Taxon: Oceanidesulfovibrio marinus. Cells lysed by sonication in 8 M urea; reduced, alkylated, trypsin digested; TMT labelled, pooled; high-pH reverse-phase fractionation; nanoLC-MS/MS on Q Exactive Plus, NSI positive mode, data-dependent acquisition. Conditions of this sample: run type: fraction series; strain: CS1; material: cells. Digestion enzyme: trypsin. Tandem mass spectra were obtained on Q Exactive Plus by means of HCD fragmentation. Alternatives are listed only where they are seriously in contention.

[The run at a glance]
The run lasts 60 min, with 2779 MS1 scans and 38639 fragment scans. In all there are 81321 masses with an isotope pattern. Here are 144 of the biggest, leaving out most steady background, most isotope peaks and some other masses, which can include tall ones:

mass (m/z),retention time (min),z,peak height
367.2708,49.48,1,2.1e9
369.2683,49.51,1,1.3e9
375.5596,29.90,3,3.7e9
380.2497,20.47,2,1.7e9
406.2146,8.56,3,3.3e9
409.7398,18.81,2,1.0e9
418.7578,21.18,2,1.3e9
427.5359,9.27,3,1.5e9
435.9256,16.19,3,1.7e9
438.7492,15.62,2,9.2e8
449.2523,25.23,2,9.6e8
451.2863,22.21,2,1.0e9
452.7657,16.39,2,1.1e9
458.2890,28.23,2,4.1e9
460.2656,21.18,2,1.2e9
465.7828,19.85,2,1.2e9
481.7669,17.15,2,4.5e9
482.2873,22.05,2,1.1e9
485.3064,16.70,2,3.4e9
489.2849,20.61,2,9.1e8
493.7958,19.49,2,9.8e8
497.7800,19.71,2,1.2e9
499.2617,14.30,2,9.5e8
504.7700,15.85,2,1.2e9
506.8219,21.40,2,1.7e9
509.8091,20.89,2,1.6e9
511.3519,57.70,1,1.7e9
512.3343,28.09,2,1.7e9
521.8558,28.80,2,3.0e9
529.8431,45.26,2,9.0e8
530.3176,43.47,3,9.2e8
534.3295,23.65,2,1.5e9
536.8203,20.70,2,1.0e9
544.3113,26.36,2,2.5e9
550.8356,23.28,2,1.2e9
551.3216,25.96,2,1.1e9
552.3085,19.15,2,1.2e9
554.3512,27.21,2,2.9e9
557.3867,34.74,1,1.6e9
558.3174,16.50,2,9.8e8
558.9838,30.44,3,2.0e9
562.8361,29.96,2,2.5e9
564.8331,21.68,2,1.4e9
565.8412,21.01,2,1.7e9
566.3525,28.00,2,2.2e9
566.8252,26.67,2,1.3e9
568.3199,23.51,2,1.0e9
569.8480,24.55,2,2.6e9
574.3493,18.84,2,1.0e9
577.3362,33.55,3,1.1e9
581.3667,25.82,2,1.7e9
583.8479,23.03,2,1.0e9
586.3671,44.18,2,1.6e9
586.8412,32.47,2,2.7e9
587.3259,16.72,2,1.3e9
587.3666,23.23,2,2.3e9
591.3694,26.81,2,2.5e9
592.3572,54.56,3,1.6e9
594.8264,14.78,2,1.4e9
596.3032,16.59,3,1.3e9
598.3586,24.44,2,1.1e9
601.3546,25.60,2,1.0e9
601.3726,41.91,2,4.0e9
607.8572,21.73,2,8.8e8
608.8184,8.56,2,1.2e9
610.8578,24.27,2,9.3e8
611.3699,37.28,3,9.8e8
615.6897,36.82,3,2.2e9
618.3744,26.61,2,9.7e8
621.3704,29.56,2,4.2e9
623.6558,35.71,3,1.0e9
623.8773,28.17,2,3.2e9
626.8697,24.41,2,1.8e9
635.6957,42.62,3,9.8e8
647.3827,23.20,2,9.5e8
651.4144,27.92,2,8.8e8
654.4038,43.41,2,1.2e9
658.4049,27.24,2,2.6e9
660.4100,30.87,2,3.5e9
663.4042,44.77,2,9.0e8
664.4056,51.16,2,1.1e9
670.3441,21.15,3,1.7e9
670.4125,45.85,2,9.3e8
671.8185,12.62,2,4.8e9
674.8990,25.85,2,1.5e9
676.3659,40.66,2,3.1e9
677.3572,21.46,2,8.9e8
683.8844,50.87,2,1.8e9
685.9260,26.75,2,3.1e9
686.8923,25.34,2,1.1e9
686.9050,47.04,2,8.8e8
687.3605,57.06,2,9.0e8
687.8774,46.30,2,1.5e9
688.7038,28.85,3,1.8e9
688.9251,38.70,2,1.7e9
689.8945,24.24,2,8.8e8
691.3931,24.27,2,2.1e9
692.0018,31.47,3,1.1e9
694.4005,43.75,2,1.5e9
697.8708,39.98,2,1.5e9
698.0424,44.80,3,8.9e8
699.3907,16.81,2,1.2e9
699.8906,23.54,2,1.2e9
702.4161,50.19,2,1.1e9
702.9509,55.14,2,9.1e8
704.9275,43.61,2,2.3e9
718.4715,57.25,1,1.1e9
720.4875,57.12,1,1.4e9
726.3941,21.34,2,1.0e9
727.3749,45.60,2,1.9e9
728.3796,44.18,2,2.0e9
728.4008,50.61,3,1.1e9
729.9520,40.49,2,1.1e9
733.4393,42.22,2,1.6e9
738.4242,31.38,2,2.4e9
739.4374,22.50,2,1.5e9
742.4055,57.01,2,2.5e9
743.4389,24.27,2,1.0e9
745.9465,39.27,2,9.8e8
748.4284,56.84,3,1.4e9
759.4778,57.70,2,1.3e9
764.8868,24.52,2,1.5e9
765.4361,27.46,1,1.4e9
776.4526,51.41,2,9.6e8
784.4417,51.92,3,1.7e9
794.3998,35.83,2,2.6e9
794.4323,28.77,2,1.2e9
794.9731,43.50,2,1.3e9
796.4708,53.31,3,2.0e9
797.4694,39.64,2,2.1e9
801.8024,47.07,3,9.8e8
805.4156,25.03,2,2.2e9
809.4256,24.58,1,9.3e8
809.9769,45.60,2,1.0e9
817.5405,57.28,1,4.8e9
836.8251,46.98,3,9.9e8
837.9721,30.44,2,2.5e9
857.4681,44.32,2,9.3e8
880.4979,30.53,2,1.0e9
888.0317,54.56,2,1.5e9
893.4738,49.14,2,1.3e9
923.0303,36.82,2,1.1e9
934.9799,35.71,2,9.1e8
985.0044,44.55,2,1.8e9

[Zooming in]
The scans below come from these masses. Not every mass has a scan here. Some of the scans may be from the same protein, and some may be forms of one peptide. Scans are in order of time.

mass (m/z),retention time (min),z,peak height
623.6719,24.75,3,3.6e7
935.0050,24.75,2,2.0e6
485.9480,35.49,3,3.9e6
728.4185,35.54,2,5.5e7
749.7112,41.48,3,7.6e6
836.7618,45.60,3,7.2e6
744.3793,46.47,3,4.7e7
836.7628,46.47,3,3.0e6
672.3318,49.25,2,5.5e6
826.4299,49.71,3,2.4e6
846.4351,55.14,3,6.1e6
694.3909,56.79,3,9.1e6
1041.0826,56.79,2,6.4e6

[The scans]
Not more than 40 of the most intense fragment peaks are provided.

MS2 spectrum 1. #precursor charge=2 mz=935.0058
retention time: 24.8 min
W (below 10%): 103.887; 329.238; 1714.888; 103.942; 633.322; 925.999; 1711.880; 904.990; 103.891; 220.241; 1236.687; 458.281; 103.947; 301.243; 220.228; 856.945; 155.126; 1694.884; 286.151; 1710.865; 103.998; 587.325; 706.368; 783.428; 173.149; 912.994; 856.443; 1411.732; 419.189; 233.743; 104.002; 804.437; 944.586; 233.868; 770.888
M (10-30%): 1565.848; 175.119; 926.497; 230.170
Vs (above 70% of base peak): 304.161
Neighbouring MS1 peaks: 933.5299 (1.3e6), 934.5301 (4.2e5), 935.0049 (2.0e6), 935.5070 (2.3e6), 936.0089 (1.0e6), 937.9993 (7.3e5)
Explained peaks: {"y1 +R": 175.12, "y2 +E": 304.16, "y3 +D": 419.19, "y5 +LT": 633.32, "y9": 1411.73, "y9^2": 706.37, "y10^2 +E": 770.89, "b1 +[TMT6plex]-V": 329.24, "b2 +E": 458.28, "b3 +E": 587.33, "b4 +K[TMT6plex]": 944.59, "b6 +YE": 1236.69, "b9 +LTD": 1565.85, "b9^2": 783.43, "b10 +E": 1694.88, "y2-H2O": 286.15, "a1": 301.24, "prec-H2O^2": 926.00, "prec-NH3^2": 926.50, "intact tag": 230.17}
Best hit: [TMT6plex]-VEEK[TMT6plex]YELTDER, 0.99
Protein: sulfate adenylyltransferase (sat, A0A6P1ZKR7)

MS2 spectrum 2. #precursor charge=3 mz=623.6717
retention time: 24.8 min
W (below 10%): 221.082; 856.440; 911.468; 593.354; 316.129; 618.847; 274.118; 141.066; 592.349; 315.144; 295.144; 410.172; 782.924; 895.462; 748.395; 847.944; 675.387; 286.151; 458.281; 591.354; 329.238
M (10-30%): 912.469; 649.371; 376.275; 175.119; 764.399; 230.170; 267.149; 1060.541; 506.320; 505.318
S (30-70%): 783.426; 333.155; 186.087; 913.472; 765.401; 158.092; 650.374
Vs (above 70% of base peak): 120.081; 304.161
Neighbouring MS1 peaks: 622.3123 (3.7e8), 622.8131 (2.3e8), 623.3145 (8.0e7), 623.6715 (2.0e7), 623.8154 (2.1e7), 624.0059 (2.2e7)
Same neutral mass as scan 1, in a different charge state and at about the same time. Shared peaks include scan 1's b1, b2, b9^2, y1 and y2.
Explained peaks: {"y1 +R": 175.12, "y2 +E": 304.16, "b1 +[TMT6plex]-V": 329.24, "b2 +E": 458.28, "b6^2": 618.85, "b7^2 +L": 675.39, "b9^2 +TD": 783.43, "b10^2 +E": 847.94, "y1-NH3": 158.09, "y2-H2O": 286.15, "int(EK[TMT6plex]Y)": 650.37, "intact tag": 230.17}
Best hit: [TMT6plex]-VEEK[TMT6plex]YELTDER, 0.99
Protein: sulfate adenylyltransferase (sat, A0A6P1ZKR7)

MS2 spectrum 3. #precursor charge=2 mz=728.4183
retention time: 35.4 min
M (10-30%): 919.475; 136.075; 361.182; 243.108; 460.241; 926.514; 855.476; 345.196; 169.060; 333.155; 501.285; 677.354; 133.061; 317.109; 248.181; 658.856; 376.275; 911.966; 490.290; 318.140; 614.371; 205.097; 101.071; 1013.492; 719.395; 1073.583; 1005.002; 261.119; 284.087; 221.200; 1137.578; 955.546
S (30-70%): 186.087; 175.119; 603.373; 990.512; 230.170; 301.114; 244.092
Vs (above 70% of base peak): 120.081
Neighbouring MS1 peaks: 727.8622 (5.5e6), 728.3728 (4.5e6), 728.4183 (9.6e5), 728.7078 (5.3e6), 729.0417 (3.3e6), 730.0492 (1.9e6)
Explained peaks: {"y1 +K[TMT6plex]": 376.28, "y6": 955.55, "b1 +[TMT6plex]-D": 345.20, "b3 +GV": 501.29, "b4 +I": 614.37, "y2-NH3": 490.29, "imm. Y": 136.08, "intact tag": 230.17}
Best hit: [TMT6plex]-DGVIYATMK[TMT6plex], 0.90
Protein: sulfate adenylyltransferase (sat, A0A6P1ZKR7)

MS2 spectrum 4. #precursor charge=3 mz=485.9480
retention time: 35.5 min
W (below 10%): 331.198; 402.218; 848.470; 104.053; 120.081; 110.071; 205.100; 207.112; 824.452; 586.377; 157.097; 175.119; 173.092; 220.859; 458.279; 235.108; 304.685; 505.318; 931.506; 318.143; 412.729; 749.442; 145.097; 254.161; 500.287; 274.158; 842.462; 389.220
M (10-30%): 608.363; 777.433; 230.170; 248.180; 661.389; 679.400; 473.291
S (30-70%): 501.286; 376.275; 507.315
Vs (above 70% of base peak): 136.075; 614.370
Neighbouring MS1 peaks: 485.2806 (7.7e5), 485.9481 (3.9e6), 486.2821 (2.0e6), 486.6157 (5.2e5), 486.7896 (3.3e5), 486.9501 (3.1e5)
Same neutral mass as scan 3, in a different charge state and at about the same time. Shared peaks include that scan's b3, b4 and y1.
Explained peaks: {"y1 +K[TMT6plex]": 376.28, "y2 +M": 507.32, "y2^2": 254.16, "y3 +T": 608.36, "y3^2": 304.69, "y4 +A": 679.40, "y5 +Y": 842.46, "b2 +[TMT6plex]-DG": 402.22, "b3 +V": 501.29, "b4 +I": 614.37, "b5 +Y": 777.43, "b6 +A": 848.47, "y4-H2O": 661.39, "y4-H2O^2": 331.20, "y5-H2O": 824.45, "y5-H2O^2": 412.73, "b7-H2O": 931.51, "a3": 473.29, "a4": 586.38, "a5": 749.44, "int(AT-CO)": 145.10, "int(GV)": 157.10, "int(AT)": 173.09, "int(YA-CO)": 207.11, "int(YA)": 235.11, "imm. M": 104.05, "imm. Y": 136.08, "intact tag": 230.17}
Best hit: [TMT6plex]-DGVIYATMK[TMT6plex], 0.99
Protein: sulfate adenylyltransferase (sat, A0A6P1ZKR7)

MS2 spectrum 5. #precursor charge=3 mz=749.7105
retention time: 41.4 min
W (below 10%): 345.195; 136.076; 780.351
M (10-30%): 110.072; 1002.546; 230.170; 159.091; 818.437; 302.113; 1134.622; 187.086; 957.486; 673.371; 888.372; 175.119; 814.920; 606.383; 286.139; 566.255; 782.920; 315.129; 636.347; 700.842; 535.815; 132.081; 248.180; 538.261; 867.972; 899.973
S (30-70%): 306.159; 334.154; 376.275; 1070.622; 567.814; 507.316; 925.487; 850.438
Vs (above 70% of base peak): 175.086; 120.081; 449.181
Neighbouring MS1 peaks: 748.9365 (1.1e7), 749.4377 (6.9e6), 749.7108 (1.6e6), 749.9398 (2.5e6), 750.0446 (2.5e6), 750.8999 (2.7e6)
Explained peaks: {"y1 +K[TMT6plex]": 376.28, "y2 +M": 507.32, "y3 +V": 606.38, "y8": 1134.62, "y8^2": 567.81, "y9^2 +H": 636.35, "y12^2 +LED": 814.92, "y13^2 +A": 850.44, "y14^2 +V": 899.97, "y15^2 +D": 957.49, "b2 +FW": 334.15, "b3 +D": 449.18, "y8-CH4SO": 1070.62, "y8-CH4SO^2": 535.82, "y12-CH4SO^2": 782.92, "y13-CH4SO^2": 818.44, "y14-CH4SO^2": 867.97, "y15-CH4SO^2": 925.49, "a2": 306.16, "int(DVA)": 286.14, "int(WD)": 302.11, "imm. H": 110.07, "imm. F": 120.08, "imm. W": 159.09, "intact tag": 230.17}
Best hit: FWDVALEDHPGVQM[Oxidation]VMK[TMT6plex], 0.90; alternatively FWDVALEDHP[Oxidation]GVQMVMK[TMT6plex], 0.05
These differ only in where the modification sits.
Protein: sulfate adenylyltransferase (sat, A0A6P1ZKR7)

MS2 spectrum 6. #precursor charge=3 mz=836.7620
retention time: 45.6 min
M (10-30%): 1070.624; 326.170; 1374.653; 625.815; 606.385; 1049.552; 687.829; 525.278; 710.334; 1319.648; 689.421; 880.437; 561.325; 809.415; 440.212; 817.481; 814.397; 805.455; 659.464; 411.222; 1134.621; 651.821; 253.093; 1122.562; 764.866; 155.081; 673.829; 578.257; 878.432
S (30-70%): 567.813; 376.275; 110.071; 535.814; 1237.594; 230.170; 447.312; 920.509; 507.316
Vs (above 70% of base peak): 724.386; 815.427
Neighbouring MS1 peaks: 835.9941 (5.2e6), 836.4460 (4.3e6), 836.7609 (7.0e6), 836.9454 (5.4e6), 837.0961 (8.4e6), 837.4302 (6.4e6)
Compared with scan 5, this peptide measures about 261.15 Da heavier. Recurring here: that scan's y1, y2, y3, y8 and y8^2. Moved by the same mass: that scan's b3 to 710.33.
Explained peaks: {"y1 +K[TMT6plex]": 376.28, "y2 +M": 507.32, "y3 +V": 606.39, "y8": 1134.62, "y8^2": 567.81, "b3 +[TMT6plex]-FW[Dioxidation]D": 710.33, "b5 +VA": 880.44, "b7 +LE": 1122.56, "b8 +D": 1237.59, "b9 +H": 1374.65, "b9^2": 687.83, "b11^2 +PG": 764.87, "b12^2 +V": 814.40, "b13^2 +Q": 878.43, "y4-CH4SO": 689.42, "y5-CH4SO": 817.48, "y8-CH4SO": 1070.62, "y8-CH4SO^2": 535.81, "prec-CH4SO^3": 815.43, "int(PG)": 155.08, "int(DH)": 253.09, "imm. H": 110.07, "intact tag": 230.17}
Best hit: [TMT6plex]-FW[Dioxidation]DVALEDHPGVQM[Oxidation]VMK[TMT6plex], 0.85; alternatively anything else, 0.15
Protein: sulfate adenylyltransferase (sat, A0A6P1ZKR7)

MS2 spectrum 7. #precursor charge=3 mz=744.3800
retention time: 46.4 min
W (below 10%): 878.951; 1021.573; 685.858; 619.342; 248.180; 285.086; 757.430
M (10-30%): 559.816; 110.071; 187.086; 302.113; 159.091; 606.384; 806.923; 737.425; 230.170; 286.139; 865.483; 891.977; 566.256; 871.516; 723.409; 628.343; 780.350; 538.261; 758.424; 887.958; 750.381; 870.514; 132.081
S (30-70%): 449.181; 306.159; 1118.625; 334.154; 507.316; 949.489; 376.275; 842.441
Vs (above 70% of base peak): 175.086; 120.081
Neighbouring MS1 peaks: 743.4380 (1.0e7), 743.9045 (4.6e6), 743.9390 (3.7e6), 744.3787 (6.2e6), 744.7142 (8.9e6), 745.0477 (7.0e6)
Relative to scan 5, the neutral mass is about 15.99 Da lighter. Shared peaks include scan 5's b2, b3, y1, y2 and y3. Moved by the same mass, divided by the ion's charge: that scan's y8 to 1118.63, y8^2 to 559.82, y9^2 to 628.34, y12^2 to 806.92, y13^2 to 842.44.
Explained peaks: {"y1 +K[TMT6plex]": 376.28, "y2 +M": 507.32, "y3 +V": 606.38, "y4 +M": 737.43, "y5 +Q": 865.48, "y7 +GV": 1021.57, "y8 +P": 1118.63, "y8^2": 559.82, "y9^2 +H": 628.34, "y10^2 +D": 685.86, "y11^2 +E": 750.38, "y12^2 +L": 806.92, "y13^2 +A": 842.44, "y14^2 +V": 891.98, "y15^2 +D": 949.49, "b2 +FW": 334.15, "b3 +D": 449.18, "a2": 306.16, "int(DVA)": 286.14, "int(WD)": 302.11, "imm. H": 110.07, "imm. F": 120.08, "imm. W": 159.09, "intact tag": 230.17}
Best hit: FWDVALEDHPGVQMVMK[TMT6plex], 0.99
Protein: sulfate adenylyltransferase (sat, A0A6P1ZKR7)

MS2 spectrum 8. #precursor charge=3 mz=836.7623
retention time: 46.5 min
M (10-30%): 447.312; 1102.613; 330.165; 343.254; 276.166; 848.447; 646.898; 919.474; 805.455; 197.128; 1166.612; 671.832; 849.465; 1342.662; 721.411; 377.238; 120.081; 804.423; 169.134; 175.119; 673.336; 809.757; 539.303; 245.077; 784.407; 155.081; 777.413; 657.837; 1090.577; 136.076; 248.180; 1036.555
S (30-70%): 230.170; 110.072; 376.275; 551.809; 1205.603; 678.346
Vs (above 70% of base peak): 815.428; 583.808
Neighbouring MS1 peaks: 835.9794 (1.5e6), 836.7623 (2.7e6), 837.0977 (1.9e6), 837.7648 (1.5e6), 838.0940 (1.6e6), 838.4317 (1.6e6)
Explained peaks: {"y1 +K[TMT6plex]": 376.28, "y2 +M[Dioxidation]": 539.30, "y8": 1166.61, "y8^2": 583.81, "b1 +[TMT6plex]-F": 377.24, "b3 +WD": 678.35, "b4 +V": 777.41, "b5 +A": 848.45, "b7 +LE": 1090.58, "b8 +D": 1205.60, "b9 +H": 1342.66, "b9^2": 671.83, "y4-CH4SO": 721.41, "y5-CH4SO": 849.47, "y8-CH4SO": 1102.61, "y8-CH4SO^2": 551.81, "prec-CH4SO^3": 815.43, "imm. H": 110.07, "imm. F": 120.08, "intact tag": 230.17}
Best hit: [TMT6plex]-FWDVALEDHPGVQM[Oxidation]VM[Dioxidation]K[TMT6plex], 0.85; alternatively anything else, 0.15
Protein: sulfate adenylyltransferase (sat, A0A6P1ZKR7)

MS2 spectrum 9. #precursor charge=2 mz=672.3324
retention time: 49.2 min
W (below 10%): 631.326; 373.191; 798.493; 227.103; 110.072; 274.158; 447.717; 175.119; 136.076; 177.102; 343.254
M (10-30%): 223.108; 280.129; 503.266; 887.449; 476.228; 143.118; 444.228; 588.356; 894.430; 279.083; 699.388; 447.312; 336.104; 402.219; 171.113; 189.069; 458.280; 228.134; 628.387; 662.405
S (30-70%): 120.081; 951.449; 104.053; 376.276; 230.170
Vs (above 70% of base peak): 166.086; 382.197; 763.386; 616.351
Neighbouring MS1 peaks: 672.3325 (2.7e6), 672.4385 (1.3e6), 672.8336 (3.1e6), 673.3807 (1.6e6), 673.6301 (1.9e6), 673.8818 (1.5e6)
Explained peaks: {"y1 +F": 166.09, "y2 +G": 223.11, "y3 +G": 280.13, "b2 +[TMT6plex]-GD": 402.22, "b3 +T": 503.27, "b4 +I": 616.35, "b5 +M[Oxidation]": 763.39, "b6 +M": 894.43, "b7 +G": 951.45, "b5-CH4SO": 699.39, "b7-CH4SO": 887.45, "a4": 588.36, "int(GI-CO)": 143.12, "int(GI)": 171.11, "int(MG)": 189.07, "int(GIG)": 228.13, "int(M[Oxidation]M)": 279.08, "int(M[Oxidation]MG)": 336.10, "imm. M": 104.05, "imm. F": 120.08, "intact tag": 230.17}
Best hit: [TMT6plex]-GDTIM[Oxidation]MGIGGF, 0.99
Protein: sulfate adenylyltransferase (sat, A0A6P1ZKR7)

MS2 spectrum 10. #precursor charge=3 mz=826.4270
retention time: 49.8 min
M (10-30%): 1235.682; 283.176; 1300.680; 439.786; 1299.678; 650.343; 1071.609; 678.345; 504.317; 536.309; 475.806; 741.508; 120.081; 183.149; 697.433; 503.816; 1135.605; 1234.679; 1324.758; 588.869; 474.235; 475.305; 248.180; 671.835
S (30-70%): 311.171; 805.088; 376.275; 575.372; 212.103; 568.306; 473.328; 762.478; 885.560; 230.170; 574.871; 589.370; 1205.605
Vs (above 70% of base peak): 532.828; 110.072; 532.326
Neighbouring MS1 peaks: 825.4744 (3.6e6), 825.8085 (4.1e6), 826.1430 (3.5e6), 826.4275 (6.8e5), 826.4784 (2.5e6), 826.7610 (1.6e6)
Explained peaks: none made
Best hit: unknown

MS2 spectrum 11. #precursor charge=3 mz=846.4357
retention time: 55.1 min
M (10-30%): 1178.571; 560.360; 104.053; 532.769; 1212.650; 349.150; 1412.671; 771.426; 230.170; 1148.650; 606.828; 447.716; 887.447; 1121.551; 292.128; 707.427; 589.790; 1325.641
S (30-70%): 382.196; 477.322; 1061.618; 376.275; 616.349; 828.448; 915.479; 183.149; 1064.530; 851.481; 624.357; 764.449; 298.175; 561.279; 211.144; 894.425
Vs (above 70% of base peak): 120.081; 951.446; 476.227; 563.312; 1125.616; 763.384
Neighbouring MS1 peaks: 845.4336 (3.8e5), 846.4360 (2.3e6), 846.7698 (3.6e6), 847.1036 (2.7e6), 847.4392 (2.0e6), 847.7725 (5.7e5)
Compared with scan 9, the neutral mass is about 1193.64 Da heavier. The peaks in common include scan 9's b4, b5, b6 and b7.
Explained peaks: {"y1 +K[TMT6plex]": 376.28, "y2 +T": 477.32, "y3 +M[Oxidation]": 624.36, "y4 +F": 771.43, "y5 +G": 828.45, "y6 +S": 915.48, "y8 +PL": 1125.62, "y8^2": 563.31, "y9 +S": 1212.65, "y9^2": 606.83, "b4": 616.35, "b5 +M[Oxidation]": 763.38, "b6 +M": 894.43, "b7 +G": 951.45, "b8 +I": 1064.53, "b9 +G": 1121.55, "b10 +G": 1178.57, "b11 +F": 1325.64, "b12 +S": 1412.67, "y3-CH4SO": 560.36, "y4-CH4SO": 707.43, "y5-CH4SO": 764.45, "y6-CH4SO": 851.48, "y8-CH4SO": 1061.62, "y9-CH4SO": 1148.65, "b7-CH4SO": 887.45, "int(PL-CO)": 183.15, "int(PL)": 211.14, "int(GFS)": 292.13, "int(SPL)": 298.18, "int(GGFS)": 349.15, "imm. M": 104.05, "imm. F": 120.08, "intact tag": 230.17}
Best hit: [TMT6plex]-GDTIM[Oxidation]MGIGGFSPLSGFM[Oxidation]TK[TMT6plex], 0.99
Protein: sulfate adenylyltransferase (sat, A0A6P1ZKR7)

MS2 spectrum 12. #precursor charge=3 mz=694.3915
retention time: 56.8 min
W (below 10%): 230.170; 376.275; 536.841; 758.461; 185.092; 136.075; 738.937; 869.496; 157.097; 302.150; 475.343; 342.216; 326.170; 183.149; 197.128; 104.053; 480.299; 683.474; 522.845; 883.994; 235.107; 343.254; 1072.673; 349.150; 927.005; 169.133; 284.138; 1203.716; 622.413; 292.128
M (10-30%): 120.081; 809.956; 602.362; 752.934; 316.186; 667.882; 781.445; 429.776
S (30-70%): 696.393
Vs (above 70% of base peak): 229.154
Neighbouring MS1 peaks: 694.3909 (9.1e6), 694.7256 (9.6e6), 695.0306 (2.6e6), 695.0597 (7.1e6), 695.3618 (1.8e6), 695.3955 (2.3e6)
Explained peaks: {"y2 +PL": 229.15, "y3 +S": 316.19, "b4^2": 429.78, "b5^2 +T": 480.30, "b6 +I": 1072.67, "b6^2": 536.84, "b7 +M": 1203.72, "b7^2": 602.36, "b8^2 +M": 667.88, "b9^2 +G": 696.39, "b10^2 +I": 752.93, "b11^2 +G": 781.45, "b12^2 +G": 809.96, "b14^2 +FS": 927.01, "int(SP-CO)": 157.10, "int(SP)": 185.09, "int(FS)": 235.11, "int(GFS)": 292.13, "int(GGFS)": 349.15, "imm. M": 104.05, "imm. F": 120.08, "intact tag": 230.17}
Best hit: [TMT6plex]-VK[TMT6plex]GDTIMMGIGGFSPL, 0.99
Protein: sulfate adenylyltransferase (sat, A0A6P1ZKR7)

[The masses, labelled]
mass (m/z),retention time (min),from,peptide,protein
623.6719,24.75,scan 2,[TMT6plex]-VEEK[TMT6plex]YELTDER,sat
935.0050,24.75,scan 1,[TMT6plex]-VEEK[TMT6plex]YELTDER,sat
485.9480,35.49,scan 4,[TMT6plex]-DGVIYATMK[TMT6plex],sat
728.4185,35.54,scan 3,[TMT6plex]-DGVIYATMK[TMT6plex],sat
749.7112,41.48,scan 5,FWDVALEDHPGVQM[Oxidation]VMK[TMT6plex] (site uncertain),sat
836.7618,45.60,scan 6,[TMT6plex]-FW[Dioxidation]DVALEDHPGVQM[Oxidation]VMK[TMT6plex],sat
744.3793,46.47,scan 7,FWDVALEDHPGVQMVMK[TMT6plex],sat
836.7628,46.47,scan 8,[TMT6plex]-FWDVALEDHPGVQM[Oxidation]VM[Dioxidation]K[TMT6plex],sat
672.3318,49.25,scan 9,[TMT6plex]-GDTIM[Oxidation]MGIGGF,sat
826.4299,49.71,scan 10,no label,-
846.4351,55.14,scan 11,[TMT6plex]-GDTIM[Oxidation]MGIGGFSPLSGFM[Oxidation]TK[TMT6plex],sat
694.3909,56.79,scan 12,[TMT6plex]-VK[TMT6plex]GDTIMMGIGGFSPL,sat
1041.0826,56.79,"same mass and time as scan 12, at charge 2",[TMT6plex]-VK[TMT6plex]GDTIMMGIGGFSPL,sat

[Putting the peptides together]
- Scans 1, 2, 3, 4, 5, 6, 7, 8, 9, 11 and 12: 6 peptides of sulfate adenylyltransferase (sat, A0A6P1ZKR7). These scans cover residues 42-63, 106-125 and 144-160 of its 428 residues.